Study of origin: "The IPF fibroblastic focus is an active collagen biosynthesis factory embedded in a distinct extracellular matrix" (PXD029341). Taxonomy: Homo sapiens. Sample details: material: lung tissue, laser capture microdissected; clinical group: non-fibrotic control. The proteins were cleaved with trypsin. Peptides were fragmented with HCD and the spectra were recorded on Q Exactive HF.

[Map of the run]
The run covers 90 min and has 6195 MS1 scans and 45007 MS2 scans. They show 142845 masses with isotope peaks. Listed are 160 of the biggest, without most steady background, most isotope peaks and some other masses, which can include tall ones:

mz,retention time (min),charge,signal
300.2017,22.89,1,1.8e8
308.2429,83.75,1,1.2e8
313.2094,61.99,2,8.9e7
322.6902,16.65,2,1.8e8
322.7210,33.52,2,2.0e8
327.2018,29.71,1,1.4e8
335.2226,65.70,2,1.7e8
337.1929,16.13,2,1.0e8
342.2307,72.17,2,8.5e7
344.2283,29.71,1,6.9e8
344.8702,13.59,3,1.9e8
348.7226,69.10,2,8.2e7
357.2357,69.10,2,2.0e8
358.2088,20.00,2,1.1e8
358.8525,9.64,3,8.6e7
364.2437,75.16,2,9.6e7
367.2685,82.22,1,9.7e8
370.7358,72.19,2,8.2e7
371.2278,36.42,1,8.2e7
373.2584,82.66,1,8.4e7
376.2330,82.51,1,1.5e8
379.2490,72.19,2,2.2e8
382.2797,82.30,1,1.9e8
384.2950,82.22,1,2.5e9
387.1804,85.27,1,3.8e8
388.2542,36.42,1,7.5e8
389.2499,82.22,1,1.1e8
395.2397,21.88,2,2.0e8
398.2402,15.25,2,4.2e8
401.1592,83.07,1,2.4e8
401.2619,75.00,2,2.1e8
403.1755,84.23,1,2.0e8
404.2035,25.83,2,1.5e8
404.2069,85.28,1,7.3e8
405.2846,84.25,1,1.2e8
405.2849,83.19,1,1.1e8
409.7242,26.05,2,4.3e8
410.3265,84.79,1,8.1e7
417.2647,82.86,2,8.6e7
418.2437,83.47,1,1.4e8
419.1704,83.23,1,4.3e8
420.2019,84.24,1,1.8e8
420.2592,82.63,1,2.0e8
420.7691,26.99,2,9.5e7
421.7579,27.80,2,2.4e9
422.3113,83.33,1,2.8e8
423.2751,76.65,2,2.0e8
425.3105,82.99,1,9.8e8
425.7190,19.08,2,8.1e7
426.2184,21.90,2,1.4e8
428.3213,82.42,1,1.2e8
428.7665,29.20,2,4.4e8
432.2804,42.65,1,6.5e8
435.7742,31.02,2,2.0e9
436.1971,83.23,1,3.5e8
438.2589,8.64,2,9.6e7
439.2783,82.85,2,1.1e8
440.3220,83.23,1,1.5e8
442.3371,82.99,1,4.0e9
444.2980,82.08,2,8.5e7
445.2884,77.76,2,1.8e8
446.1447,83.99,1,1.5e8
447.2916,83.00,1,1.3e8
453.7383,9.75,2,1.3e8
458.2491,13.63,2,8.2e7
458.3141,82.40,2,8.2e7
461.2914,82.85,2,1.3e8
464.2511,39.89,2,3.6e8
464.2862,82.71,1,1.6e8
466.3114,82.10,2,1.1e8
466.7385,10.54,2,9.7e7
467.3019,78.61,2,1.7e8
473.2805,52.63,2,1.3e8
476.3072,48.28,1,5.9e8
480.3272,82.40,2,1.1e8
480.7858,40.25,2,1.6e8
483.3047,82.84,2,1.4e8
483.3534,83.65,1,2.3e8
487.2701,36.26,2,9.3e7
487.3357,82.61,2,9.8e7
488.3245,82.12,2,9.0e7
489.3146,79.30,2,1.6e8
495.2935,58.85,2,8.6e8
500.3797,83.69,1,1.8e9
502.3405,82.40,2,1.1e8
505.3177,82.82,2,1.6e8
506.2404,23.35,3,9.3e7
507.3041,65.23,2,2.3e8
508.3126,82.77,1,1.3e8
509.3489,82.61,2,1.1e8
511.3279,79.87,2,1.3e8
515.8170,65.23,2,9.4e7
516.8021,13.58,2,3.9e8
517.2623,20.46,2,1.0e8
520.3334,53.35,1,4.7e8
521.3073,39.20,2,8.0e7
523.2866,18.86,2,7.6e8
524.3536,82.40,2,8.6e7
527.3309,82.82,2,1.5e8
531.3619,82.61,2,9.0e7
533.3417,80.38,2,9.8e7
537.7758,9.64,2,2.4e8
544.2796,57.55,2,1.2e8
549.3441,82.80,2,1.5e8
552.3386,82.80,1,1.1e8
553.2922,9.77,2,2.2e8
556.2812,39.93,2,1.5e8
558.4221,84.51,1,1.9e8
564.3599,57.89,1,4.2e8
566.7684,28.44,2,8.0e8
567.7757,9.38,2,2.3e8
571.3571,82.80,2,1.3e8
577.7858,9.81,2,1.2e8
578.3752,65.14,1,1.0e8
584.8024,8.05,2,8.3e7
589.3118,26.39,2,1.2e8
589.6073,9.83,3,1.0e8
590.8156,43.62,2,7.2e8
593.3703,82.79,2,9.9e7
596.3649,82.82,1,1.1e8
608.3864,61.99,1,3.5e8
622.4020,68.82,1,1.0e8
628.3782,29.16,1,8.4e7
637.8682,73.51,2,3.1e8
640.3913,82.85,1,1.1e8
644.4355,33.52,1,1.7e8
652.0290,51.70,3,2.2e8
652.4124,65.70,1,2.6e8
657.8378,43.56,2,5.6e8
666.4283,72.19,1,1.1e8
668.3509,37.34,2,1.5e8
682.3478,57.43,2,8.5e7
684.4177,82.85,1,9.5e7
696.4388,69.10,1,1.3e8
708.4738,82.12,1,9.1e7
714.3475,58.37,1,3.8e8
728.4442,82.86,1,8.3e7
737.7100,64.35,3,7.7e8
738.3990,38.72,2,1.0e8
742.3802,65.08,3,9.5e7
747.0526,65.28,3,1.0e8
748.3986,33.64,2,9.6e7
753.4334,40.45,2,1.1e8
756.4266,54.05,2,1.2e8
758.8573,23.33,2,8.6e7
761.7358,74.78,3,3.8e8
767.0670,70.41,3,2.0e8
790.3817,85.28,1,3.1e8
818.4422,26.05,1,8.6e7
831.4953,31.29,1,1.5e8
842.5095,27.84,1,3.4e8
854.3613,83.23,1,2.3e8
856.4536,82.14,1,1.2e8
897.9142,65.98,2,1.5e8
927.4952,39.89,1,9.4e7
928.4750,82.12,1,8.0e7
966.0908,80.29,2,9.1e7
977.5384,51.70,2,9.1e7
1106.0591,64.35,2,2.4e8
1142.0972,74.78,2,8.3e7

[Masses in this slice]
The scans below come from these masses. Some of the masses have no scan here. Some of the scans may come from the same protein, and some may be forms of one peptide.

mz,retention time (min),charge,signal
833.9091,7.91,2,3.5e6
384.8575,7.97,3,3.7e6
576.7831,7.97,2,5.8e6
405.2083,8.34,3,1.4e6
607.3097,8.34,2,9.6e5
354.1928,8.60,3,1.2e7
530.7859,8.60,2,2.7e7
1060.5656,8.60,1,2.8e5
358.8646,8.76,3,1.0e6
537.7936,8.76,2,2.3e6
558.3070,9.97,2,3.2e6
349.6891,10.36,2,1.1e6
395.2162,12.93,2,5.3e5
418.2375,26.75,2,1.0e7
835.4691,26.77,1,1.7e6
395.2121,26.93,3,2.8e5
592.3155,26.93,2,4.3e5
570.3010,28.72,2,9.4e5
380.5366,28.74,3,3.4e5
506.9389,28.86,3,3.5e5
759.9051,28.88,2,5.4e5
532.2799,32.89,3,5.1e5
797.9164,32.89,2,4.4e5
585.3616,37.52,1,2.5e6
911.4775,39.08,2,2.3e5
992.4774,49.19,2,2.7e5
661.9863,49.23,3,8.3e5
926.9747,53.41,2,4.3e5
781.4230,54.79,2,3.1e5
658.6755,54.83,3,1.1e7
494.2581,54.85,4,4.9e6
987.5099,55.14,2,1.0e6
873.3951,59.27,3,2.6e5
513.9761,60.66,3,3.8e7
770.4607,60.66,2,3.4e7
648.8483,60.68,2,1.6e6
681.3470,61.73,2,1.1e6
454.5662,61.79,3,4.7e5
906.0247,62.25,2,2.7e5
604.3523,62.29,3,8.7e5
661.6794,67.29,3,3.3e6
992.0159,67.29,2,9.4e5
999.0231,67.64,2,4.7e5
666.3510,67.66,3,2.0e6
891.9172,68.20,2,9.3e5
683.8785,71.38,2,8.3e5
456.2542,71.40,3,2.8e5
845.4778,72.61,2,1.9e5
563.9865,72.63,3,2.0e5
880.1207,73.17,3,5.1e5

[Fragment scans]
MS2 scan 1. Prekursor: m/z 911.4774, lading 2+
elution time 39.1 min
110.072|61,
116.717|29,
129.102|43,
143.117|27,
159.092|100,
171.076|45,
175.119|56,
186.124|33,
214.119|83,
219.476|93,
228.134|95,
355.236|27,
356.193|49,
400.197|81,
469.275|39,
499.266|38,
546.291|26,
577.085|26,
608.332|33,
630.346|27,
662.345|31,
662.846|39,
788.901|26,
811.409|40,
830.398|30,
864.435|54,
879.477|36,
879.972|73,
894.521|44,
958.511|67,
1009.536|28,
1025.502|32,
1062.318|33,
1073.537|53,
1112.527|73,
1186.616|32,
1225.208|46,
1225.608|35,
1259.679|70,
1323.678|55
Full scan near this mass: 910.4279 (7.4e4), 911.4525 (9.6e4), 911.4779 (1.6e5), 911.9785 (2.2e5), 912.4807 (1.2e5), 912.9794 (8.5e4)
Identified fragments: y9 at 958.511, y10 +D at 1073.537, y11 +L at 1186.616, y12 +H at 1323.678, y12^2 at 662.345, b2 +NV at 214.119, b3 +W at 400.197, b4 +V at 499.266, b7 +HLD at 864.435, y1-18 at 129.102, a2 at 186.124, imm. H at 110.072, imm. W at 159.092, y12^2 isotope at 662.846
Candidate sequences:
#1 NVWVHLDGP(ox)GVTRPMK (30%)
#2 NVWVHLDGPGVTRPM(ox)K (5%)
#3 something else (65%)
The fragments leave the site open.
From: Coagulation factor XIII A chain (F13A1, P00488), if the peptide is right

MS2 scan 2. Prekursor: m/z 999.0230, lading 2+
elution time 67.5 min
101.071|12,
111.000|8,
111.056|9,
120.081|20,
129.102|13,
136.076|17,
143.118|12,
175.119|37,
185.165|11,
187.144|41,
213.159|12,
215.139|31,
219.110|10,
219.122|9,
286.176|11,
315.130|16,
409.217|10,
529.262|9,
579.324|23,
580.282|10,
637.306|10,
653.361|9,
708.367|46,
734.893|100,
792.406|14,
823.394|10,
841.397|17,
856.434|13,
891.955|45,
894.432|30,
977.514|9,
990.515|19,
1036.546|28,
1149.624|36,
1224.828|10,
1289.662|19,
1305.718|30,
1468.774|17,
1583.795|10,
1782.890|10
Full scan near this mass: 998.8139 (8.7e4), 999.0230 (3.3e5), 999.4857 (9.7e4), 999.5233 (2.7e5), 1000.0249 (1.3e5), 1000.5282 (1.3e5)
Identified fragments: y1 +R at 175.119, y3 +SF at 409.217, y5 +GI at 579.324, y6 +E at 708.367, y7 +D at 823.394, y8 +A at 894.432, y9 +K(me) at 1036.546, y10 +L at 1149.624, y12 +GV at 1305.718, y12^2 at 653.361, y13 +Y at 1468.774, y13^2 at 734.893, y14 +D at 1583.795, y14^2 at 792.406, y15^2 +Q at 856.434, y16 +A at 1782.890, y16^2 at 891.955, b2 +TI at 215.139, b3 +A at 286.176, b5 +QD at 529.262, b12 at 1289.662, a2 at 187.144, precursor-17^2 at 990.515, internal VL-28 at 185.165, internal VL at 213.159, internal AQD at 315.130, imm. Q at 101.071, imm. F at 120.081, imm. Y at 136.076
Candidate sequences:
#1 TIAQDYGVLK(me)ADEGISFR (90%)
From: Peroxiredoxin-1 (PRDX1, Q06830)

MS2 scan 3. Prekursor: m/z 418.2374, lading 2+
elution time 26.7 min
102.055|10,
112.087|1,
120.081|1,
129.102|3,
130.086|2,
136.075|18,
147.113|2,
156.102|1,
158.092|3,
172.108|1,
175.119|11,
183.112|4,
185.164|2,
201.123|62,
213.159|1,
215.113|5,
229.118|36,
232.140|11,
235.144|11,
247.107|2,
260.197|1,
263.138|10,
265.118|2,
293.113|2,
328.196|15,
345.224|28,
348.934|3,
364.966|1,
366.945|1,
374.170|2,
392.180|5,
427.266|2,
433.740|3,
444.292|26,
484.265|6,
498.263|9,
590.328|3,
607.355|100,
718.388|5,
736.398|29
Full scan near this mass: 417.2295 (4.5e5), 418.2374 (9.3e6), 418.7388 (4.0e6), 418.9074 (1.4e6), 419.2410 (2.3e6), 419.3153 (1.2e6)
Identified fragments: y1 +R at 175.119, y2 +G at 232.140, y3 +I at 345.224, y4 +V at 444.292, y5 +Y at 607.355, y6 +E at 736.398, b2 +VE at 229.118, b3 +Y at 392.180, y1-17 at 158.092, y2-17 at 215.113, y3-17 at 328.196, y4-17 at 427.266, y5-17 at 590.328, y6-18 at 718.388, b3-18 at 374.170, a2 at 201.123, internal VI-28 at 185.164, internal VI at 213.159, internal YV-28 at 235.144, internal YV at 263.138, internal EY-28 at 265.118, internal EY at 293.113, imm. E at 102.055, imm. R-17 at 112.087, imm. Y at 136.075
Candidate sequences:
#1 VEYVIGR (99%)
From: Coagulation factor XIII A chain (F13A1, P00488)

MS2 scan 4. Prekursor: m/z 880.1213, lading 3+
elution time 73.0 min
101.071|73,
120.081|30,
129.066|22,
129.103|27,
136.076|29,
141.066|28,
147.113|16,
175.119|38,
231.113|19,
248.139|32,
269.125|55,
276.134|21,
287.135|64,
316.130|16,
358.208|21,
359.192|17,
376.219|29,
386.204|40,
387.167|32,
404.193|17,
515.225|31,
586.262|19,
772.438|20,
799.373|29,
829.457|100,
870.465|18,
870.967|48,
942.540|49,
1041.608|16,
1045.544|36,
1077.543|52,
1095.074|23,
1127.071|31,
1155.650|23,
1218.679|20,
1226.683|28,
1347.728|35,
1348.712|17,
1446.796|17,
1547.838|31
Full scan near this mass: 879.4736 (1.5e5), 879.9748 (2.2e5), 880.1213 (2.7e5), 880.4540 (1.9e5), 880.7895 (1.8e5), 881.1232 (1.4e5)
Identified fragments: y1 +R at 175.119, y10 at 1218.679, y11 +E at 1347.728, y12 +V at 1446.796, y13 +T at 1547.838, y19^2 at 1077.543, y20^2 +V at 1127.071, b3 +GTQ at 287.135, b4 +V at 386.204, y19-64^2 at 1045.544, y20-64^2 at 1095.074, b2-18 at 141.066, b3-18 at 269.125, a4 at 358.208, internal KET at 359.192, imm. Q at 101.071, imm. F at 120.081
Candidate sequences:
#1 GTQVVGSDM(ox)TVTVEFTNPLKETLR (90%)
From: Coagulation factor XIII A chain (F13A1, P00488)

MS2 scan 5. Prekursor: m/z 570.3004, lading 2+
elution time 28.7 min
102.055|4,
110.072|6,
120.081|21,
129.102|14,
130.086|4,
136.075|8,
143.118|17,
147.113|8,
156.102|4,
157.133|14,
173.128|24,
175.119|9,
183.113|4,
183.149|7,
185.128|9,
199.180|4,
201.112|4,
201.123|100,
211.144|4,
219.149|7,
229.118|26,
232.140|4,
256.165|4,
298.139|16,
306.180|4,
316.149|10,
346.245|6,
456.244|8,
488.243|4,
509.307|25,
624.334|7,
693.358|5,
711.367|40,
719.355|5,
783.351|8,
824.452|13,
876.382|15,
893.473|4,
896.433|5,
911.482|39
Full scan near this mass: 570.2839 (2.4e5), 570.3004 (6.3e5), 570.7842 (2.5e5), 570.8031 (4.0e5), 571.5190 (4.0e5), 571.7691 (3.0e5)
Identified fragments: y1 +K at 147.113, y3 +K(me)G at 346.245, y4 +Y at 509.307, y5 +D at 624.334, y6 +S at 711.367, y7 +L at 824.452, y8 +S at 911.482, y8^2 at 456.244, b2 +DI at 229.118, b3 +S at 316.149, y1-18 at 129.102, y1-17 at 130.086, y6-18 at 693.358, y8-18 at 893.473, b3-18 at 298.139, b9-18^2 at 488.243, a2 at 201.123, internal YK(me) at 306.180, imm. Y at 136.075
Candidate sequences:
#1 DISLSDYK(me)GK (85%)
#2 something else (15%)
From: Peroxiredoxin-1 (PRDX1, Q06830)

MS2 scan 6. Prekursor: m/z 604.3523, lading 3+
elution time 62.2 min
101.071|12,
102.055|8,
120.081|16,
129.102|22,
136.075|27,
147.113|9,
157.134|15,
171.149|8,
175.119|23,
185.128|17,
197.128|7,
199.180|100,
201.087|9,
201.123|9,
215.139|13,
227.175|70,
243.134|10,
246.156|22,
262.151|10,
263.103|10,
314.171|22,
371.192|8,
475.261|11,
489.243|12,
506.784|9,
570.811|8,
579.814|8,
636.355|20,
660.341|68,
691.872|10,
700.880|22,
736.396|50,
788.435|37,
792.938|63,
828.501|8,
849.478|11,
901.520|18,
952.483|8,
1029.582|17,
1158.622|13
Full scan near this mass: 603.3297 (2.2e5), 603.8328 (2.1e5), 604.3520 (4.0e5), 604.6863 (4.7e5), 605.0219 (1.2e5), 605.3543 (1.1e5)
Identified fragments: y1 +R at 175.119, y2 +S at 262.151, y4 +GK(fo) at 475.261, y6 +GQ at 660.341, y7 +K at 788.435, y8 +L at 901.520, y9 +Q at 1029.582, y10 +E at 1158.622, y10^2 at 579.814, y11^2 +L at 636.355, y12^2 +E at 700.880, y13^2 +A at 736.396, y14^2 +L at 792.938, y15^2 +L at 849.478, b2 +IL at 227.175, y9-17^2 at 506.784, y10-18^2 at 570.811, y12-18^2 at 691.872, a2 at 199.180, internal LA-28 at 157.134, internal LA at 185.128, internal AE at 201.087, internal EL-28 at 215.139, internal EL at 243.134, internal LAE at 314.171, internal LEQ at 371.192, imm. Q at 101.071, imm. E at 102.055
Candidate sequences:
#1 ILLAELEQLKGQGK(fo)SR (80%)
#2 something else (20%)
From: Vimentin (VIM, P08670), if the peptide is right

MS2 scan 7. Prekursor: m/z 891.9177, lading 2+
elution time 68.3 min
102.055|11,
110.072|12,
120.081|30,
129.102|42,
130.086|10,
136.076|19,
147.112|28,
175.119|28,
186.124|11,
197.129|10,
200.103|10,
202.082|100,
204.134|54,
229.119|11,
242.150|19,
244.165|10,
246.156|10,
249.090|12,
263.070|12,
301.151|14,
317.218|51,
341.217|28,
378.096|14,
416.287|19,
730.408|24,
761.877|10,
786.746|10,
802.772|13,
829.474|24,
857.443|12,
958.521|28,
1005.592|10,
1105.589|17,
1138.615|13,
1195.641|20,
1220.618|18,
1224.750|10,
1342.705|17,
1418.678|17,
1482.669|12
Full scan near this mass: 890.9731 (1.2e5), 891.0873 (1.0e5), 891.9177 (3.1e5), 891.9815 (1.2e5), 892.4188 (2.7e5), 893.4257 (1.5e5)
Identified fragments: y1 +K at 147.112, y2 +G at 204.134, y3 +L at 317.218, y4 +V at 416.287, y7 +ENA at 730.408, y8 +V at 829.474, y9 +E at 958.521, y10 +F at 1105.589, y11 +D at 1220.618, y13 +DM(ox) at 1482.669, b2 +SN at 202.082, b3 +V at 301.151, y1-18 at 129.102, y1-17 at 130.086, y2-18 at 186.124, y13-64 at 1418.678, internal EV at 229.119, internal DM(ox) at 263.070, internal AVLG at 341.217, internal DM(ox)D at 378.096, imm. E at 102.055, imm. F at 120.081
Candidate sequences:
#1 SNVDM(ox)DFEVENAVLGK (99%)
From: Coagulation factor XIII A chain (F13A1, P00488)
Apparently also in the isolation window: IQAQFGPLAQLSPQER, charge 2, m/z 891.98; its peaks: y1 at 175.119, b2 at 242.150, y7 at 857.443, y10 at 1138.615, y11 at 1195.641, y12 at 1342.705

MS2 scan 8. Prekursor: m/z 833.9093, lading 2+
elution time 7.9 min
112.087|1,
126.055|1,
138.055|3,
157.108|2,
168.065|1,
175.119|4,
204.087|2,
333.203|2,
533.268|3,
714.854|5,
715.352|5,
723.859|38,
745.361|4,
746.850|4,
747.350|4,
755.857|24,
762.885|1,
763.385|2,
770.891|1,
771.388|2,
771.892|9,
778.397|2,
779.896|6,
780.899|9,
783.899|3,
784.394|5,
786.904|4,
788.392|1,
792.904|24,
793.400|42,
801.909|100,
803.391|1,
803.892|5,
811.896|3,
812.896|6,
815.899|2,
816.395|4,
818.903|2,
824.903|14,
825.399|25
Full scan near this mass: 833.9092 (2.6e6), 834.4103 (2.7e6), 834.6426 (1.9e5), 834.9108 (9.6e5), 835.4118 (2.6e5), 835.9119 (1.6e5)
Identified fragments: y1 +R at 175.119, y5 at 533.268, y15^2 at 755.857, b15^2 at 746.850, y1-18 at 157.108, y15-64^2 at 723.859, y15-17^2 at 747.350, precursor-64^2 at 801.909, precursor-18^2 at 824.903, precursor-17^2 at 825.399, imm. R-17 at 112.087
Candidate sequences:
#1 RM(ox)FGGPGTASRPSSSR (60%)
#2 something else (40%)
From: Vimentin (VIM, P08670), if the peptide is right

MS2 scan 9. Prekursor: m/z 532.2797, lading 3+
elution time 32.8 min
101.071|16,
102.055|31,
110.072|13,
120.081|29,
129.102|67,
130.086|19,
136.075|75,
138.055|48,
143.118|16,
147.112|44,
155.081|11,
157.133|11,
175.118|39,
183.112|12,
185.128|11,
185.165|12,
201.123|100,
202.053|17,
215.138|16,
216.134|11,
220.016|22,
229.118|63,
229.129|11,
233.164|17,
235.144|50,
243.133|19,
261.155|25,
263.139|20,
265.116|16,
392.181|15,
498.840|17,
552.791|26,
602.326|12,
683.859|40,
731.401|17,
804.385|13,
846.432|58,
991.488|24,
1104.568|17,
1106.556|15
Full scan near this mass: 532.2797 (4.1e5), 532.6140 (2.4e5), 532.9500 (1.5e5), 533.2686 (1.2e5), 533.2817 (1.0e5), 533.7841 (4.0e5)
Relative to scan 3, the neutral mass is about 759.36 Da heavier. Recurring here: scan 3's b2 and b3. Moved by the same mass: scan 3's y2 to 991.488 (y8 here), y3 to 1104.568 (y9 here).
Identified fragments: y1 +K at 147.112, y2 +N at 261.155, y8 at 991.488, y9 +I at 1104.568, y9^2 at 552.791, y10^2 +V at 602.326, y11^2 +Y at 683.859, b2 +VE at 229.118, b3 +Y at 392.181, y1-18 at 129.102, y1-17 at 130.086, a2 at 201.123, internal YV-28 at 235.144, internal YV at 263.139, imm. Q at 101.071, imm. E at 102.055, imm. Y at 136.075
Candidate sequences:
#1 VEYVIGRYPQENK (99%)
From: Coagulation factor XIII A chain (F13A1, P00488)

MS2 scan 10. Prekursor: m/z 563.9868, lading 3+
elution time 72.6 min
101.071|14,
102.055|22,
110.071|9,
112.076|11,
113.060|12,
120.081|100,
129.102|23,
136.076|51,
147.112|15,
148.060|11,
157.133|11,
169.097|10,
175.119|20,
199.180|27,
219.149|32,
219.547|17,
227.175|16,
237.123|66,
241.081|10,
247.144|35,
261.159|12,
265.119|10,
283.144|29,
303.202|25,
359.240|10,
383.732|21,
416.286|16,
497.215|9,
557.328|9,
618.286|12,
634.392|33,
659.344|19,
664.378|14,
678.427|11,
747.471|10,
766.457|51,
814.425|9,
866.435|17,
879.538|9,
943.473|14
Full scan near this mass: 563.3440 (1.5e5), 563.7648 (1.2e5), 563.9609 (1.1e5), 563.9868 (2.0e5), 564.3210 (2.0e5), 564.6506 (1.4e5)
Identified fragments: y1 +K at 147.112, y2 +K(fo) at 303.202, y3 +L at 416.286, y5 +AF at 634.392, y6 +I at 747.471, b5 at 557.328, b7 +QE at 814.425, b8 +E at 943.473, y1-18 at 129.102, imm. Q at 101.071, imm. E at 102.055, imm. F at 120.081
Candidate sequences:
#1 KVESLQEEIAFLK(fo)K (90%)
From: Vimentin (VIM, P08670)

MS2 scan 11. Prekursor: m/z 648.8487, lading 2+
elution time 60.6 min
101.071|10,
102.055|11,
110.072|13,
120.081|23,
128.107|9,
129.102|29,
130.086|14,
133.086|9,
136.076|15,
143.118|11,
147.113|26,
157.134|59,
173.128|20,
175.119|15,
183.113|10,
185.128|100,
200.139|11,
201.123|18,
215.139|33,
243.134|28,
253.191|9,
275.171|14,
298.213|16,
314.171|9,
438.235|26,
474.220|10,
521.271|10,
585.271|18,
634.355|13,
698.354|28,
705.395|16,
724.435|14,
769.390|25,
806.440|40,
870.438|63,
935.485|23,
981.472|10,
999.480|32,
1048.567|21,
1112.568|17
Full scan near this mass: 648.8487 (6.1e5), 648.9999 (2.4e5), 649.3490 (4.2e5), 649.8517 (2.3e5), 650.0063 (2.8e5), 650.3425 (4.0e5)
Identified fragments: y1 +K at 147.113, y3 +GA at 275.171, y4 +Y at 438.235, y5 +M(ox) at 585.271, y6 +L at 698.354, y7 +A at 769.390, y8 +T at 870.438, y9 +E at 999.480, y10 +L at 1112.568, b2 +LA at 185.128, b3 +L at 298.213, y1-18 at 129.102, y1-17 at 130.086, y2-18 at 200.139, y2-17 at 201.123, y5-64 at 521.271, y6-64 at 634.355, y7-64 at 705.395, y8-64 at 806.440, y9-64 at 935.485, y9-18 at 981.472, y10-64 at 1048.567, a2 at 157.134, internal LE-28 at 215.139, internal LE at 243.134, internal ALE at 314.171, imm. E at 102.055, imm. Y at 136.076
Candidate sequences:
#1 LALETALM(ox)YGAK (99%)
From: Coagulation factor XIII A chain (F13A1, P00488)

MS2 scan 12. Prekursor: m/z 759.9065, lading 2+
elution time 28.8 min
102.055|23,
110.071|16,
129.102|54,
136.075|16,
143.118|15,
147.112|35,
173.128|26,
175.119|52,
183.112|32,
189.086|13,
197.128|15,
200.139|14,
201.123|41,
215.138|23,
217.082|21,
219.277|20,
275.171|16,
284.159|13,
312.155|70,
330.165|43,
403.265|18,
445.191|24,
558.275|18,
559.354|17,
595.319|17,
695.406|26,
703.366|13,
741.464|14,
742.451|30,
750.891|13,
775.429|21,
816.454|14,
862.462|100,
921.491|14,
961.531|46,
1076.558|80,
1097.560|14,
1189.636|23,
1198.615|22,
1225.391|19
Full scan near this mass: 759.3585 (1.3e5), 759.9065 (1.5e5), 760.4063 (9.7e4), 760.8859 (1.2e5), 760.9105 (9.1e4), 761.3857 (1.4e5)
Identified fragments: y1 +K at 147.112, y3 +GA at 275.171, y4 +K at 403.265, y6 +GV at 559.354, y8 +SE at 775.429, y9 +S at 862.462, y10 +V at 961.531, y11 +D at 1076.558, y12 +I at 1189.636, y12^2 at 595.319, y14^2 +SE at 703.366, b2 +LS at 201.123, b3 +E at 330.165, b5 +ID at 558.275, y1-18 at 129.102, y2-18 at 200.139, b2-18 at 183.112, b3-18 at 312.155, a2 at 173.128, precursor-18^2 at 750.891, internal SE-28 at 189.086, internal SE at 217.082, internal SEID at 445.191, imm. E at 102.055
Candidate sequences:
#1 LSEIDVSSEGVKGAK (99%)
From: EF-hand domain-containing protein D2 (EFHD2, Q96C19)

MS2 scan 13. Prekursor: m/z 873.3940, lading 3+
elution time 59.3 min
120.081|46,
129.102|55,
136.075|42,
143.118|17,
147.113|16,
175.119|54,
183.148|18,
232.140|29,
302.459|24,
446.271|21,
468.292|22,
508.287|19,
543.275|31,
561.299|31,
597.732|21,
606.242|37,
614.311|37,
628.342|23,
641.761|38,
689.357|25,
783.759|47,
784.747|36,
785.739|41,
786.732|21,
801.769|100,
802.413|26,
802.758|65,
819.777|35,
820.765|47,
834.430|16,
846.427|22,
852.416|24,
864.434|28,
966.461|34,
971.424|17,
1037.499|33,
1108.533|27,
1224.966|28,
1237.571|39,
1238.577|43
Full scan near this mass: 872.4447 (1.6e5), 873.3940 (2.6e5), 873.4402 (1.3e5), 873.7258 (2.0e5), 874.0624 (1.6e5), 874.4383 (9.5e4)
Identified fragments: y1 +R at 175.119, y2 +G at 232.140, y4 +TI at 446.271, y5 +D at 561.299, y6 +Q at 689.357, y7 +Y at 852.416, y8 +N at 966.461, y9 +A at 1037.499, y10 +A at 1108.533, y11 +E at 1237.571, b9^2 at 606.242, b10^2 +A at 641.761, b9-17^2 at 597.732, imm. F at 120.081, imm. Y at 136.075, y11 isotope at 1238.577
Candidate sequences:
#1 QMREM(ox)EENFAVEAANYQDTIGR (55%)
#2 QM(ox)REMEENFAVEAANYQDTIGR (45%)
The fragments leave the site open.
From: Vimentin (VIM, P08670)

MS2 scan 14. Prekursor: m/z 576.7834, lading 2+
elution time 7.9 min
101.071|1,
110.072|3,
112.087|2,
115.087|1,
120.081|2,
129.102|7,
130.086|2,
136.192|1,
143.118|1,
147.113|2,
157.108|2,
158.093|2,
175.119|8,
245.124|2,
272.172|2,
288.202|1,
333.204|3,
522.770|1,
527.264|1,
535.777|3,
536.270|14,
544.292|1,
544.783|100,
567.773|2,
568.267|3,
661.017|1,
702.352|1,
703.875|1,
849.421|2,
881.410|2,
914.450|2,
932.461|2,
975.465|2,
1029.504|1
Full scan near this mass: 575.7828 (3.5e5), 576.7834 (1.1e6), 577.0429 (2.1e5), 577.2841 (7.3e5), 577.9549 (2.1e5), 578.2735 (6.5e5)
Identified fragments: y1 +R at 175.119, y8 at 702.352, y9 +F at 849.421, y1-18 at 157.108, y1-17 at 158.093, y2-17 at 245.124, y10-64 at 932.461, b10-64 at 914.450, precursor-64^2 at 544.783, precursor-18^2 at 567.773, precursor-17^2 at 568.267, imm. R-17 at 112.087, imm. F at 120.081
Candidate sequences:
#1 RM(ox)FGGPGTASR (90%)
From: Vimentin (VIM, P08670)

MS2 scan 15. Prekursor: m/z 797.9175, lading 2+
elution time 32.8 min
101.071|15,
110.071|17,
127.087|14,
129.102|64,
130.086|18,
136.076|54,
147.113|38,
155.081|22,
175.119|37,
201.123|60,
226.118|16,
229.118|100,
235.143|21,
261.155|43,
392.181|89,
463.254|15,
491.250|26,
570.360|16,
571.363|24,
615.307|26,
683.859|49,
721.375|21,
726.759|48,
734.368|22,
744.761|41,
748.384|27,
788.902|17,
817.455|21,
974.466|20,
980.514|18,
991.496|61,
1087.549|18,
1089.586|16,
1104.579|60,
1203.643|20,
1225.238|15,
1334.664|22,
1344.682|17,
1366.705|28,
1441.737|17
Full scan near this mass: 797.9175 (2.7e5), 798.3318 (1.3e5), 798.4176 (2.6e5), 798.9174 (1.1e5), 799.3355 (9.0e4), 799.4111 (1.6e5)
The same neutral mass as scan 9, in a different charge state and at about the same time. Shared peaks include that scan's b2, b3, y1, y2, y8, y9 and y11^2.
Identified fragments: y1 +K at 147.113, y2 +N at 261.155, y5 +PQE at 615.307, y8 +GRY at 991.496, y9 +I at 1104.579, y10 +V at 1203.643, y11 +Y at 1366.705, y11^2 at 683.859, y12^2 +E at 748.384, b2 +VE at 229.118, b3 +Y at 392.181, b4 +V at 491.250, b7 +IGR at 817.455, b8 +Y at 980.514, b11 +PQE at 1334.664, y1-18 at 129.102, y1-17 at 130.086, y8-17 at 974.466, y9-17 at 1087.549, a2 at 201.123, a4 at 463.254, precursor-18^2 at 788.902, internal PQ at 226.118, imm. Q at 101.071, imm. Y at 136.076
Candidate sequences:
#1 VEYVIGRYPQENK (99%)
From: Coagulation factor XIII A chain (F13A1, P00488)

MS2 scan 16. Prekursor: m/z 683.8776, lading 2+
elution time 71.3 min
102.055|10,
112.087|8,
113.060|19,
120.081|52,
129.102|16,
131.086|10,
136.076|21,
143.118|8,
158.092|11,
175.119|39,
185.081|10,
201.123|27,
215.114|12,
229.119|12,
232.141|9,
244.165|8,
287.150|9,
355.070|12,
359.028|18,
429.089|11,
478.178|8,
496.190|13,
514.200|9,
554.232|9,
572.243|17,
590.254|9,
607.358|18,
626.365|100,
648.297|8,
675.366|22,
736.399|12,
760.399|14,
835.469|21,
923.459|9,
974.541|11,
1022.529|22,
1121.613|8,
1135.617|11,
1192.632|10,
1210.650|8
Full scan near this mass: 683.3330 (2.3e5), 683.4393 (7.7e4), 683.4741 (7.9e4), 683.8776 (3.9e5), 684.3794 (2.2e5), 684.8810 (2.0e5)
Against scan 3, this peptide measures about 531.28 Da heavier. Recurring here: that scan's y1, y2, y5 and y6. Moved by the same mass: scan 3's b2 to 760.399 (b6 here), b3 to 923.459 (b7 here).
Identified fragments: y1 +R at 175.119, y2 +G at 232.141, y5 +YVI at 607.358, y6 +E at 736.399, y7 +V at 835.469, y10^2 +LFR at 626.365, b2 +DL at 229.119, b6 at 760.399, b7 +Y at 923.459, b8 +V at 1022.529, b9 +I at 1135.617, b10 +G at 1192.632, y1-17 at 158.092, y2-17 at 215.114, y8-17 at 974.541, y9-17 at 1121.613, a2 at 201.123, precursor-17^2 at 675.366, imm. E at 102.055, imm. R-17 at 112.087, imm. F at 120.081, imm. Y at 136.076
Candidate sequences:
#1 DLFRVEYVIGR (99%)
From: Coagulation factor XIII A chain (F13A1, P00488)

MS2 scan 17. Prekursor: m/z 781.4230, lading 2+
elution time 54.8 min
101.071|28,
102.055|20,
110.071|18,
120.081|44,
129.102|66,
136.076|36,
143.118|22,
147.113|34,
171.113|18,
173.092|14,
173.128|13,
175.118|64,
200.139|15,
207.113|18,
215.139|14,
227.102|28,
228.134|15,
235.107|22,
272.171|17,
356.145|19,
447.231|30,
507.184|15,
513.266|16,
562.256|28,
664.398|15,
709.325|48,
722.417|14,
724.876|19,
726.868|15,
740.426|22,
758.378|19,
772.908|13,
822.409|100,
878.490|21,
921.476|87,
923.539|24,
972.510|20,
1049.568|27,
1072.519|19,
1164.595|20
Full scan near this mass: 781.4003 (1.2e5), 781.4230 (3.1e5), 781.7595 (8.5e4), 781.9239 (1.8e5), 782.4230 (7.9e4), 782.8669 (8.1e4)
Identified fragments: y1 +R at 175.118, y4 +NTG at 447.231, y5 +D at 562.256, y6 +F at 709.325, y7 +L at 822.409, y8 +V at 921.476, y9 +K at 1049.568, y10 +D at 1164.595, y13^2 +GLN at 724.876, b2 +LG at 171.113, b5 +LND at 513.266, b7 +KV at 740.426, b7-18 at 722.417, a2 at 143.118, precursor-17^2 at 772.908, internal LN-28 at 200.139, internal LN at 228.134, imm. F at 120.081
Candidate sequences:
#1 LGLNDKVLFDNTGR (99%)
From: AP-1 complex subunit mu-1 (AP1M1, Q9BXS5)

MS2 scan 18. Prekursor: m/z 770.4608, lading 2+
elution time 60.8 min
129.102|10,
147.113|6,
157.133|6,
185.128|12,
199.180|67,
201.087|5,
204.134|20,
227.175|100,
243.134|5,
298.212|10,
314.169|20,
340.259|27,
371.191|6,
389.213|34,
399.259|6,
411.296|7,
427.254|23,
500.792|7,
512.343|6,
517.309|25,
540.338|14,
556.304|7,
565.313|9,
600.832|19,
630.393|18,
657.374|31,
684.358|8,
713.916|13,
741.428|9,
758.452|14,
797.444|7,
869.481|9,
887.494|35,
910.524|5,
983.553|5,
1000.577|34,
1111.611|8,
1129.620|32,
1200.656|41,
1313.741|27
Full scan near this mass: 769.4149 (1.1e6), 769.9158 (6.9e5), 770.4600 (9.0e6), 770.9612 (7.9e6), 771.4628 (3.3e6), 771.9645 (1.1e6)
Identified fragments: y1 +K at 147.113, y2 +G at 204.134, y4 +GQ at 389.213, y5 +K at 517.309, y6 +L at 630.393, y7 +Q at 758.452, y8 +E at 887.494, y9 +L at 1000.577, y9^2 at 500.792, y10 +E at 1129.620, y10^2 at 565.313, y11 +A at 1200.656, y11^2 at 600.832, y12 +L at 1313.741, y12^2 at 657.374, y13^2 +L at 713.916, b2 +IL at 227.175, b3 +L at 340.259, b4 +A at 411.296, b5 +E at 540.338, b8 +LEQ at 910.524, y1-18 at 129.102, y7-17 at 741.428, y8-18 at 869.481, y9-17 at 983.553, y10-18 at 1111.611, y10-18^2 at 556.304, a2 at 199.180, a5 at 512.343, internal LA-28 at 157.133, internal LA at 185.128, internal AE at 201.087, internal EL at 243.134, internal LLA at 298.212, internal LAE at 314.169, internal LEQ at 371.191, internal LLAE at 427.254
Candidate sequences:
#1 ILLAELEQLKGQGK (99%)
From: Vimentin (VIM, P08670)

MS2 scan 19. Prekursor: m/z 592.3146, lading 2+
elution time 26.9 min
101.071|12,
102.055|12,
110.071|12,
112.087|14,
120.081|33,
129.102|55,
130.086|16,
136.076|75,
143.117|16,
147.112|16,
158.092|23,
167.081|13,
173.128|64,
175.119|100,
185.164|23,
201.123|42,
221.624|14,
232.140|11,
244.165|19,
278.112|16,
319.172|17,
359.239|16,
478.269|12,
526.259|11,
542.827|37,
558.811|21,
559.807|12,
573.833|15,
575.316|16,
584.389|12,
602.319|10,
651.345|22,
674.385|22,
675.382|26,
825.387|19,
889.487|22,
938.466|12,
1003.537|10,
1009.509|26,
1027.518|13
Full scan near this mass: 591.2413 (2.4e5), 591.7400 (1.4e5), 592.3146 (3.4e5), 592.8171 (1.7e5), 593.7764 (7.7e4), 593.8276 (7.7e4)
Identified fragments: y1 +R at 175.119, y3 +LA at 359.239, y5 +YE at 651.345, b2 +YN at 278.112, b6 at 825.387, b7 +L at 938.466, b8 +A at 1009.509, y1-17 at 158.092, y7-17 at 889.487, y8-17 at 1003.537, imm. E at 102.055, imm. R-17 at 112.087, imm. Y at 136.076
Candidate sequences:
#1 YNVRYELAR (98%)
From: Basement membrane-specific heparan sulfate proteoglycan core protein (HSPG2, P98160)

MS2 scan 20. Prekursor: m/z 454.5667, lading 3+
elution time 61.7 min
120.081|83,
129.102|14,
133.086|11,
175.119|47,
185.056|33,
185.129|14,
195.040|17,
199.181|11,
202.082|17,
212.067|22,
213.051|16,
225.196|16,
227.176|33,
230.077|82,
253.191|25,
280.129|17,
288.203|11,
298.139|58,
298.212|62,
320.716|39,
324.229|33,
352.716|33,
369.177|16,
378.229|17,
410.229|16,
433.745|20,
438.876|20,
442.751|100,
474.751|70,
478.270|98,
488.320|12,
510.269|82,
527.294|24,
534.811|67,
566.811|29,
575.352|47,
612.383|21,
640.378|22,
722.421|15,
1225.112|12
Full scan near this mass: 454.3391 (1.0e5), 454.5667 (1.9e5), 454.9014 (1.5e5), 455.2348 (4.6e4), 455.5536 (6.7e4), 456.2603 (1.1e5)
Identified fragments: y1 +R at 175.119, y2 +L at 288.203, y5^2 +IM(ox)R at 352.716, y6^2 +D at 410.229, y7^2 +E at 474.751, y8^2 +A at 510.269, y9^2 +L at 566.811, b2 +DN at 230.077, y5-64^2 at 320.716, y6-64^2 at 378.229, y7-64^2 at 442.751, y8-64^2 at 478.270, y9-64^2 at 534.811, b2-18 at 212.067, b2-17 at 213.051, a2 at 202.082
Candidate sequences:
#1 DNLAEDIM(ox)RLR (99%)
From: Vimentin (VIM, P08670)
Apparently also in the isolation window: IREQLFSSLLR, charge 3, m/z 454.60; its peaks: y4 at 488.320, b4 at 527.294, y5 at 575.352, b5 at 640.378, y6 at 722.421

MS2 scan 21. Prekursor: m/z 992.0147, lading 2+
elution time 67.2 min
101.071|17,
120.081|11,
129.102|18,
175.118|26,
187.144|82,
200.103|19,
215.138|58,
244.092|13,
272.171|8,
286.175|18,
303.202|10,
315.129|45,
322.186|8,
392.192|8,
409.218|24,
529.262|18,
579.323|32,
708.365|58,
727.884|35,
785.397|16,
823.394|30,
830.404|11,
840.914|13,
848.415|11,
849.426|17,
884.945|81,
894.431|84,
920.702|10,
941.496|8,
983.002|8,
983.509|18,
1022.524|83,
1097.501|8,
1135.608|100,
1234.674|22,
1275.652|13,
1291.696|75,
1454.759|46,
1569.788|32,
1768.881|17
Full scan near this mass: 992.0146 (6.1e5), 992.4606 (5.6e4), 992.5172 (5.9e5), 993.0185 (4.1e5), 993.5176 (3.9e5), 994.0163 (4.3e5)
Relative to scan 2, the neutral mass is about 14.02 Da lighter. The peaks in common include that scan's b3, b5, y1, y3, y5, y6, y7 and y8. Shifted by that mass: scan 2's b12 to 1275.652, y9 to 1022.524, y10 to 1135.608, y12 to 1291.696, y13 to 1454.759.
Identified fragments: y1 +R at 175.118, y2 +F at 322.186, y3 +S at 409.218, y5 +GI at 579.323, y6 +E at 708.365, y7 +D at 823.394, y8 +A at 894.431, y9 +K at 1022.524, y10 +L at 1135.608, y11 +V at 1234.674, y12 +G at 1291.696, y13 +Y at 1454.759, y13^2 at 727.884, y14 +D at 1569.788, y14^2 at 785.397, y15^2 +Q at 849.426, y16 +A at 1768.881, y16^2 at 884.945, b2 +TI at 215.138, b3 +A at 286.175, b5 +QD at 529.262, b8 +YGV at 848.415, b12 at 1275.652, y3-17 at 392.192, y15-17^2 at 840.914, b8-18 at 830.404, a2 at 187.144, precursor-18^2 at 983.002, internal AQ at 200.103, internal QD at 244.092, internal AQD at 315.129, imm. Q at 101.071, imm. F at 120.081, precursor-18^2 isotope at 983.509
Candidate sequences:
#1 TIAQDYGVLKADEGISFR (99%)
From: Peroxiredoxin-1 (PRDX1, Q06830)

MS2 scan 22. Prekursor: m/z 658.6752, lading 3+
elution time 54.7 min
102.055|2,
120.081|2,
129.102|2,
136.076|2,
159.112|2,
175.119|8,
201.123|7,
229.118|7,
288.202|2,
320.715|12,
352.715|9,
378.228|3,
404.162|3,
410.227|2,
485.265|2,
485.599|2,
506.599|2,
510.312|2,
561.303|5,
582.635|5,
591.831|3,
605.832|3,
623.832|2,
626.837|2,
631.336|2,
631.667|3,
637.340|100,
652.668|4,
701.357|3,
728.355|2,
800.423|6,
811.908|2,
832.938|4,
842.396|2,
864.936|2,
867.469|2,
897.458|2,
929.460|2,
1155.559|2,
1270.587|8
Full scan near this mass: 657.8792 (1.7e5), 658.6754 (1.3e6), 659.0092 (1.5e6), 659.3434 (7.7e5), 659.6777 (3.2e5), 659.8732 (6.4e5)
Relative to scan 20, the neutral mass is about 612.33 Da heavier. Shared peaks include scan 20's y1, y2, y5^2 and y6^2. Shifted by that mass: scan 20's b2 to 842.396 (b7 here).
Identified fragments: y1 +R at 175.119, y2 +L at 288.202, y5^2 +IM(ox)R at 352.715, y6^2 +D at 410.227, y10^2 at 623.832, y14^3 at 582.635, b2 +VE at 229.118, b6 at 728.355, b7 +N at 842.396, b10 +LAE at 1155.559, b11 +D at 1270.587, y5-64^2 at 320.715, y6-64^2 at 378.228, y10-64^2 at 591.831, y14-17^2 at 864.936, y15-17^2 at 929.460, a2 at 201.123, precursor-64^3 at 637.340, precursor-18^3 at 652.668, imm. E at 102.055
Candidate sequences:
#1 VEVERDNLAEDIM(ox)RLR (90%)
From: Vimentin (VIM, P08670)

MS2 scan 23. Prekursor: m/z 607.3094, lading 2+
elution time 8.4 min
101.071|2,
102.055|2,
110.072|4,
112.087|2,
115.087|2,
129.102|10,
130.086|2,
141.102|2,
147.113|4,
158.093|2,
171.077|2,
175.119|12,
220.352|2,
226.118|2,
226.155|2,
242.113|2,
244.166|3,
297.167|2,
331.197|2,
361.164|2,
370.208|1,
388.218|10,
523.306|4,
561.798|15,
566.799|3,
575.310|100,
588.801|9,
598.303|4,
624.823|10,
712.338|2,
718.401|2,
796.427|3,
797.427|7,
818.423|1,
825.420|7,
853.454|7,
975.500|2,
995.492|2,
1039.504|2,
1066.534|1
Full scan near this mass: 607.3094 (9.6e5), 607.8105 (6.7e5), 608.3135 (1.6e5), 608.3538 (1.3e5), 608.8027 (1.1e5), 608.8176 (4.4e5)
Identified fragments: y1 +R at 175.119, y7 at 796.427, y8 +G at 853.454, b3 +M(ox)GR at 361.164, b10 at 1039.504, y1-17 at 158.093, b3-64 at 297.167, b8-64 at 718.401, b10-64 at 975.500, precursor-64^2 at 575.310, precursor-18^2 at 598.303, imm. Q at 101.071, imm. E at 102.055, imm. R-17 at 112.087
Candidate sequences:
#1 M(ox)GRGPGPLQER (90%)
From: Matrin-3 (MATR3, P43243)

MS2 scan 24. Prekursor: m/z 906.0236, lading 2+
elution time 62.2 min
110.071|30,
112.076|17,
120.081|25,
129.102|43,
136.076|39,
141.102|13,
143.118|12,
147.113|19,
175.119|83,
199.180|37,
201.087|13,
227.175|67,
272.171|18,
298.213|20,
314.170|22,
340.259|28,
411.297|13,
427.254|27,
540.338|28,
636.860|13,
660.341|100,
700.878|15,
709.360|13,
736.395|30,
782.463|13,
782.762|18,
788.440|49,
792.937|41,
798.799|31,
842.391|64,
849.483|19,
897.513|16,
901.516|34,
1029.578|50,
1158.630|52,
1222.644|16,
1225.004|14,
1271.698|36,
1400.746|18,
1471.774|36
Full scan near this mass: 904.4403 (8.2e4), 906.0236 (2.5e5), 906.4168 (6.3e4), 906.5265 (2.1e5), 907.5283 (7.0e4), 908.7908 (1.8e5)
Against scan 18, this peptide measures about 271.13 Da heavier. The peaks in common include scan 18's b2, b3, b4 and b5. Shifted by that mass: scan 18's y4 to 660.341 (y6 here), y5 to 788.440 (y7 here), y6 to 901.516 (y8 here), y7 to 1029.578 (y9 here), y8 to 1158.630 (y10 here).
Identified fragments: y1 +R at 175.119, y6 at 660.341, y7 +K at 788.440, y8 +L at 901.516, y9 +Q at 1029.578, y10 +E at 1158.630, y11 +L at 1271.698, y12 +E at 1400.746, y12^2 at 700.878, y13 +A at 1471.774, y13^2 at 736.395, y14^2 +L at 792.937, y15^2 +L at 849.483, b2 +IL at 227.175, b3 +L at 340.259, b4 +A at 411.297, b5 +E at 540.338, b7 +LE at 782.463, a2 at 199.180, precursor-17^2 at 897.513, internal AE at 201.087, internal LLA at 298.213, internal LAE at 314.170, internal LLAE at 427.254
Candidate sequences:
#1 ILLAELEQLKGQGK(fo)SR (85%)
#2 something else (15%)
From: Vimentin (VIM, P08670)

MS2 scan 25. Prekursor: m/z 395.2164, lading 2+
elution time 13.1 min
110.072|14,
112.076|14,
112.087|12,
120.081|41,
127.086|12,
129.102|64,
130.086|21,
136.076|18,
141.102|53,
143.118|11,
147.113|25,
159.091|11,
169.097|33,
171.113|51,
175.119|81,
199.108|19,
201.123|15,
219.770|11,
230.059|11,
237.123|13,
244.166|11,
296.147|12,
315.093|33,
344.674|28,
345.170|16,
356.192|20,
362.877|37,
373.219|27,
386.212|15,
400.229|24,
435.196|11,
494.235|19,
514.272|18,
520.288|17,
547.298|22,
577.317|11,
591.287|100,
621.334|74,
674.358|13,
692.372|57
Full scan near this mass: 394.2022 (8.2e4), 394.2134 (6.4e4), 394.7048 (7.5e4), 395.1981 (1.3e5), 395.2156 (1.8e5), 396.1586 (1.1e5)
Identified fragments: y1 +R at 175.119, y3 +PT at 373.219, y4 +F at 520.288, y5 +T at 621.334, y6 +A at 692.372, b2 +PA at 169.097, y3-17 at 356.192, y6-18 at 674.358, a2 at 141.102, precursor-18^2 at 386.212, internal PT-28 at 171.113, internal PT at 199.108, imm. R-17 at 112.087, imm. F at 120.081
Candidate sequences:
#1 PATFPTR (99%)
From: Myosin light chain kinase, smooth muscle (MYLK, Q15746) (or a close relative)

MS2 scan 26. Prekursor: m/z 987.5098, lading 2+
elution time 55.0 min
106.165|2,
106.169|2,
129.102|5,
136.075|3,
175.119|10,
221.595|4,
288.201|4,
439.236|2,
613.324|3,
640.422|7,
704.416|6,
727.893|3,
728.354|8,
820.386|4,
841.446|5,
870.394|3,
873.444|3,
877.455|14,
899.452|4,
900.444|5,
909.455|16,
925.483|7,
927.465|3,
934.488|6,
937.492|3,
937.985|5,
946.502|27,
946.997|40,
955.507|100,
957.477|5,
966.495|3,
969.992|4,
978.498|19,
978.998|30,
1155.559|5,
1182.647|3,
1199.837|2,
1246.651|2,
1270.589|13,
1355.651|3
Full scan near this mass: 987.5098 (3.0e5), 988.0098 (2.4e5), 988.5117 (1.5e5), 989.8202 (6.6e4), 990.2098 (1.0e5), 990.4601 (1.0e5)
The same neutral mass as scan 22, at another charge and at about the same time. Recurring here: scan 22's b6, b10, b11, y1 and y2.
Identified fragments: y1 +R at 175.119, y2 +L at 288.201, y5 +IM(ox)R at 704.416, y10 at 1246.651, y14^2 at 873.444, y15^2 +E at 937.985, b5 at 613.324, b6 +D at 728.354, b10 at 1155.559, b11 +D at 1270.589, b15^2 at 900.444, y5-64 at 640.422, y10-64 at 1182.647, y14-64^2 at 841.446, precursor-64^2 at 955.507, precursor-18^2 at 978.498, precursor-17^2 at 978.998
Candidate sequences:
#1 VEVERDNLAEDIM(ox)RLR (99%)
From: Vimentin (VIM, P08670)

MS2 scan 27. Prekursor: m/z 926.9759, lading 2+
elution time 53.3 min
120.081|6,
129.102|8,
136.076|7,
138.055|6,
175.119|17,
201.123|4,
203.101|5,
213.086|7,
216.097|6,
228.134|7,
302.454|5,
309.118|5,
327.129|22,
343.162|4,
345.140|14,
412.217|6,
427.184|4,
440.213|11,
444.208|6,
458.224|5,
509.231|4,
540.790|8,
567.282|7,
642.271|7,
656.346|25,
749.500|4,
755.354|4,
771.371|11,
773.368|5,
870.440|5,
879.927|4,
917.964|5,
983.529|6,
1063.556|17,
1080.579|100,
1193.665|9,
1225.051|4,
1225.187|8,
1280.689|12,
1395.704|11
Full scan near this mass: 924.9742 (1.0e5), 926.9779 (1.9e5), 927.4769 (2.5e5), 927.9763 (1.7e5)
Identified fragments: y1 +R at 175.119, y5 at 656.346, y6 +D at 771.371, y7 +V at 870.440, y8 +L at 983.529, y9 +P at 1080.579, y9^2 at 540.790, y10 +L at 1193.665, y11 +S at 1280.689, y12 +D at 1395.704, b3 +ETN at 345.140, b4 +L at 458.224, b7 +DSL at 773.368, y9-17 at 1063.556, b2-18 at 213.086, b3-18 at 327.129, b4-18 at 440.213, b6-18 at 642.271, b7-18 at 755.354, a2 at 203.101, precursor-18^2 at 917.964, internal SL at 201.123, internal TN at 216.097, internal NL at 228.134, internal NLD at 343.162, internal TNLD at 444.208
Candidate sequences:
#1 ETNLDSLPLVDTHSK(fo)R (85%)
#2 something else (15%)
From: Vimentin (VIM, P08670)

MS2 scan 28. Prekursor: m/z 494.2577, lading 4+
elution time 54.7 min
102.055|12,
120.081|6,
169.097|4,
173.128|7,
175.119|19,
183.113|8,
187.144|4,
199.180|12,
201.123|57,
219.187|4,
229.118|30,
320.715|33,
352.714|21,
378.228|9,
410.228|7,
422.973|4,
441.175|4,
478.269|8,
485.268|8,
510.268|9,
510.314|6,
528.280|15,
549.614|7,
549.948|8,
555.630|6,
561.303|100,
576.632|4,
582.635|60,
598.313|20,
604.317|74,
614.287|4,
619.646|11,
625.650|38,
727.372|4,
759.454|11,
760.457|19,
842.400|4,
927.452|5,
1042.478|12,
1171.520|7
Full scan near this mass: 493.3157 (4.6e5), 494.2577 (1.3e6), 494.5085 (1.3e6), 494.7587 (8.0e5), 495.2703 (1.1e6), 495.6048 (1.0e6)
The same neutral mass as scan 22, at another charge and at about the same time. Shared peaks include scan 22's b2, b7, y1, y5^2, y6^2 and y14^3.
Identified fragments: y1 +R at 175.119, y5^2 at 352.714, y6^2 +D at 410.228, y8^2 +AE at 510.268, y13^3 at 549.614, y14^3 +V at 582.635, y15^3 +E at 625.650, b2 +VE at 229.118, b7 at 842.400, y5-64^2 at 320.715, y6-64^2 at 378.228, y8-64^2 at 478.269, a2 at 201.123, imm. E at 102.055, y13^3 isotope at 549.948
Candidate sequences:
#1 VEVERDNLAEDIM(ox)RLR (99%)
From: Vimentin (VIM, P08670)

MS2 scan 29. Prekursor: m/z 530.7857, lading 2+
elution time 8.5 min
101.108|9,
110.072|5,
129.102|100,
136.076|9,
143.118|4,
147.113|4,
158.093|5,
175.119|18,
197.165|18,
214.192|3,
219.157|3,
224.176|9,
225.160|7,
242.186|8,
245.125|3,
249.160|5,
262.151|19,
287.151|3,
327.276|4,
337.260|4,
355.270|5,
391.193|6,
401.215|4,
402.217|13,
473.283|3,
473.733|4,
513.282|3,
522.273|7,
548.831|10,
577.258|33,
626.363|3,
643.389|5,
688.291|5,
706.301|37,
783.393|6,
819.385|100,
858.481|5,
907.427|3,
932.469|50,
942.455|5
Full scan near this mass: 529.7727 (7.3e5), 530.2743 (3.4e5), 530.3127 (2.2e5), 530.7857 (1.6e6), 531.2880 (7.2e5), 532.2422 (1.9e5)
Identified fragments: y1 +R at 175.119, y2 +S at 262.151, y3 +E at 391.193, y5 +GE at 577.258, y6 +E at 706.301, y7 +L at 819.385, y8 +L at 932.469, b2 +KL at 242.186, b3 +L at 355.270, y1-17 at 158.093, y2-17 at 245.125, y6-18 at 688.291, b2-18 at 224.176, b2-17 at 225.160, b3-18 at 337.260, a1 at 101.108, a2 at 214.192, a3 at 327.276, precursor-17^2 at 522.273
Candidate sequences:
#1 KLLEGEESR (99%)
From: Vimentin (VIM, P08670) (or a close relative)

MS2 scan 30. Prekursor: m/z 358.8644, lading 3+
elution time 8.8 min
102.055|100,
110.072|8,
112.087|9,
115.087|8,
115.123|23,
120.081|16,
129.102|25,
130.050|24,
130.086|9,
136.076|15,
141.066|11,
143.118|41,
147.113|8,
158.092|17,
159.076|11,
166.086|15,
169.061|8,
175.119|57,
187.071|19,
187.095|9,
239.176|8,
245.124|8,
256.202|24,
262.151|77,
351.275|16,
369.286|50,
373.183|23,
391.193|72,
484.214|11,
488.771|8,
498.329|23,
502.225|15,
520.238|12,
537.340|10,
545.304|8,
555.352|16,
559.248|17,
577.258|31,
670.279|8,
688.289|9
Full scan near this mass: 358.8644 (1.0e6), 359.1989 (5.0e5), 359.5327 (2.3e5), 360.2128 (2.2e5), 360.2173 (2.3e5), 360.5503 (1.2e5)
Relative to scan 29, this peptide measures about 14.01 Da heavier. Shared peaks include scan 29's y1, y2, y3 and y5. Shifted by that mass: scan 29's b2 to 256.202, b3 to 369.286.
Identified fragments: y1 +R at 175.119, y2 +S at 262.151, y3 +E at 391.193, y4 +E at 520.238, y5 +G at 577.258, b2 +K(me)L at 256.202, b3 +L at 369.286, b4 +E at 498.329, b5 +G at 555.352, y1-17 at 158.092, y2-17 at 245.124, y3-18 at 373.183, y3-18^2 at 187.095, y4-18 at 502.225, y5-18 at 559.248, y6-18 at 688.289, b2-17 at 239.176, b3-18 at 351.275, b5-18 at 537.340, a1 at 115.123, internal EG-28 at 159.076, internal EG-18 at 169.061, internal EG at 187.071, imm. E at 102.055, imm. R-17 at 112.087
Candidate sequences:
#1 K(me)LLEGEESR (90%)
From: Vimentin (VIM, P08670) (or a close relative)

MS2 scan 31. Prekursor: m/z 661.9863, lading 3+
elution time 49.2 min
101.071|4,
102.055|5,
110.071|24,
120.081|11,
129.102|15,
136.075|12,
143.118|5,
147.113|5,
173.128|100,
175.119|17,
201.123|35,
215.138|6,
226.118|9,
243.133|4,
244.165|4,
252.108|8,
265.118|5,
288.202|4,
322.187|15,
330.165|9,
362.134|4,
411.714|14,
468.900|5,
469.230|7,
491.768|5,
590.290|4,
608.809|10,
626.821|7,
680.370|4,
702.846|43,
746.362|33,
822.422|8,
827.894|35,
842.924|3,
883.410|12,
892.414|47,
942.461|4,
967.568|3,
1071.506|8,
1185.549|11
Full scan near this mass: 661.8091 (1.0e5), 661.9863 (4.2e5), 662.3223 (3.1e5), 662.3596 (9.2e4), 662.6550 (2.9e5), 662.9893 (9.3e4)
Identified fragments: y1 +R at 175.119, y2 +F at 322.187, y3^2 +E at 226.118, y7 at 822.422, y7^2 at 411.714, y8^2 +D at 469.230, y10^2 +LE at 590.290, y12^2 +PQ at 702.846, y13^2 +S at 746.362, y14^2 +Y at 827.894, y15^2 +E at 892.414, b2 +SI at 201.123, b3 +E at 330.165, y15-18^2 at 883.410, a2 at 173.128, internal IE-28 at 215.138, internal IE at 243.133, imm. Q at 101.071, imm. E at 102.055, imm. F at 120.081, imm. Y at 136.075
Candidate sequences:
#1 SIEYSPQLEDAGSREFR (99%)
From: Basement membrane-specific heparan sulfate proteoglycan core protein (HSPG2, P98160)
Apparently also in the isolation window: HNEFDFISGTR, charge 2, m/z 661.81; its peaks: b2 at 252.108, y6 at 680.370, y8 at 942.461, y9 at 1071.506, y10 at 1185.549

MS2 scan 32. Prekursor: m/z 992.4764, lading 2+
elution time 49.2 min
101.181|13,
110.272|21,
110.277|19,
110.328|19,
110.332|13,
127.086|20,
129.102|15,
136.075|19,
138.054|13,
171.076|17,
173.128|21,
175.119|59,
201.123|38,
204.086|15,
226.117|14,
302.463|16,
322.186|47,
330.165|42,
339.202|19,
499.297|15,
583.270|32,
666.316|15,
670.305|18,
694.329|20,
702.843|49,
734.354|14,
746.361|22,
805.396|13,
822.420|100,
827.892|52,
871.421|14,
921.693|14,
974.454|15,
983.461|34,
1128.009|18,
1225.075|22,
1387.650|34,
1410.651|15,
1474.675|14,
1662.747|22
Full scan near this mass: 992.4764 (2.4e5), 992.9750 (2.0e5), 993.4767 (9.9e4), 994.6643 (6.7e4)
Same neutral mass as scan 31, in a different charge state and at about the same time. Shared peaks include that scan's b2, b3, y1, y2, y7, y12^2, y13^2 and y14^2.
Identified fragments: y1 +R at 175.119, y2 +F at 322.186, y7 at 822.420, y12^2 at 702.843, y13^2 +S at 746.361, y14^2 +Y at 827.892, b2 +SI at 201.123, b3 +E at 330.165, b15 at 1662.747, y6-17 at 734.354, y7-17 at 805.396, y12-17 at 1387.650, y12-17^2 at 694.329, y13-17 at 1474.675, a2 at 173.128, precursor-18^2 at 983.461, internal PQ at 226.117, internal PQL at 339.202, internal PQLED at 583.270, imm. Y at 136.075
Candidate sequences:
#1 SIEYSPQLEDAGSREFR (90%)
From: Basement membrane-specific heparan sulfate proteoglycan core protein (HSPG2, P98160)

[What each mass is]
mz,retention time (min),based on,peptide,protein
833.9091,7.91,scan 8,RM(ox)FGGPGTASRPSSSR (uncertain),"VIM, if the peptide is right"
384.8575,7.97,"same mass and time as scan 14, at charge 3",RM(ox)FGGPGTASR,VIM
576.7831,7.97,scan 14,RM(ox)FGGPGTASR,VIM
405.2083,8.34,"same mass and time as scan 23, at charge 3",M(ox)GRGPGPLQER,MATR3
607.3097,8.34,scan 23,M(ox)GRGPGPLQER,MATR3
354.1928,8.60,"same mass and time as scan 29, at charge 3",KLLEGEESR,VIM (or a close relative)
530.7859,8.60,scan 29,KLLEGEESR,VIM (or a close relative)
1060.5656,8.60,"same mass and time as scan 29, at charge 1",KLLEGEESR,VIM (or a close relative)
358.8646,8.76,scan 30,K(me)LLEGEESR,VIM (or a close relative)
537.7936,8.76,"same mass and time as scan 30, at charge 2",K(me)LLEGEESR,VIM (or a close relative)
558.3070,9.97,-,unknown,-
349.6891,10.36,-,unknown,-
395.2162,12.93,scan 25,PATFPTR,MYLK (or a close relative)
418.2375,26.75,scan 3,VEYVIGR,F13A1
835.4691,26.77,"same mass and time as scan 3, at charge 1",VEYVIGR,F13A1
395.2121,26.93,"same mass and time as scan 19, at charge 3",YNVRYELAR,HSPG2
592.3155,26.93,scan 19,YNVRYELAR,HSPG2
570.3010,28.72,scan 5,DISLSDYK(me)GK,PRDX1
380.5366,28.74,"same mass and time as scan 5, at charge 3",DISLSDYK(me)GK,PRDX1
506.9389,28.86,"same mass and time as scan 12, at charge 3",LSEIDVSSEGVKGAK,EFHD2
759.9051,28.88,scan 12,LSEIDVSSEGVKGAK,EFHD2
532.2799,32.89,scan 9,VEYVIGRYPQENK,F13A1
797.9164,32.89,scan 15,VEYVIGRYPQENK,F13A1
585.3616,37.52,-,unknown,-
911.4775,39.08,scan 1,NVWVHLDGP(ox)GVTRPMK (only a guess),"F13A1, if the peptide is right"
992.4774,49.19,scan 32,SIEYSPQLEDAGSREFR,HSPG2
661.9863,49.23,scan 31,SIEYSPQLEDAGSREFR,HSPG2
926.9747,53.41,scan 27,ETNLDSLPLVDTHSK(fo)R,VIM
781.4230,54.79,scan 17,LGLNDKVLFDNTGR,AP1M1
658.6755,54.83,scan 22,VEVERDNLAEDIM(ox)RLR,VIM
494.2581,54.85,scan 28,VEVERDNLAEDIM(ox)RLR,VIM
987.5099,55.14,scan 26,VEVERDNLAEDIM(ox)RLR,VIM
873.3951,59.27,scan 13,QMREM(ox)EENFAVEAANYQDTIGR (site uncertain),VIM
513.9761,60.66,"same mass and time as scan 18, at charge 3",ILLAELEQLKGQGK,VIM
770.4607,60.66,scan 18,ILLAELEQLKGQGK,VIM
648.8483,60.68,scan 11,LALETALM(ox)YGAK,F13A1
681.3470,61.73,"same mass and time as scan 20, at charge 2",DNLAEDIM(ox)RLR,VIM
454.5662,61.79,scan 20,DNLAEDIM(ox)RLR,VIM
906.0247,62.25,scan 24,ILLAELEQLKGQGK(fo)SR,VIM
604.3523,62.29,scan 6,ILLAELEQLKGQGK(fo)SR (uncertain),"VIM, if the peptide is right"
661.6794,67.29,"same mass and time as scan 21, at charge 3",TIAQDYGVLKADEGISFR,PRDX1
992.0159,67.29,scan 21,TIAQDYGVLKADEGISFR,PRDX1
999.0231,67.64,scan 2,TIAQDYGVLK(me)ADEGISFR,PRDX1
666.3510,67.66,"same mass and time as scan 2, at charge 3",TIAQDYGVLK(me)ADEGISFR,PRDX1
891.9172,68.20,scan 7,SNVDM(ox)DFEVENAVLGK,F13A1
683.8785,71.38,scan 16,DLFRVEYVIGR,F13A1
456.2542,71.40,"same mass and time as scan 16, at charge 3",DLFRVEYVIGR,F13A1
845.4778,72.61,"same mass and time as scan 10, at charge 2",KVESLQEEIAFLK(fo)K,VIM
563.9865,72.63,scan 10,KVESLQEEIAFLK(fo)K,VIM
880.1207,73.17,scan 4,GTQVVGSDM(ox)TVTVEFTNPLKETLR,F13A1

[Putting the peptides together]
- Scans 2, 5 and 21: 2 peptides of Peroxiredoxin-1 (PRDX1, Q06830). These scans cover residues 28-37 and 111-128 of its 199 residues.
- Scans 3, 4, 7, 9, 11, 15 and 16: 6 peptides of Coagulation factor XIII A chain (F13A1, P00488). These scans cover residues 98-114, 493-504, 517-532 and 639-662 of its 732 residues. Scan 1 may belong here too.
- Scans 10, 13, 14, 18, 20, 22, 24, 26, 27, 28, 29 and 30: 9 peptides of Vimentin (VIM, P08670). These scans cover residues 13-23, 130-145, 171-186, 223-236, 343-364, 402-410 and 425-440 of its 466 residues. 1 of the peptides could also come from a close relative. Scans 6 and 8 may belong here too.
- Scans 19, 31 and 32: 2 peptides of Basement membrane-specific heparan sulfate proteoglycan core protein (HSPG2, P98160). These scans cover residues 93-109 and 616-624 of its 4391 residues.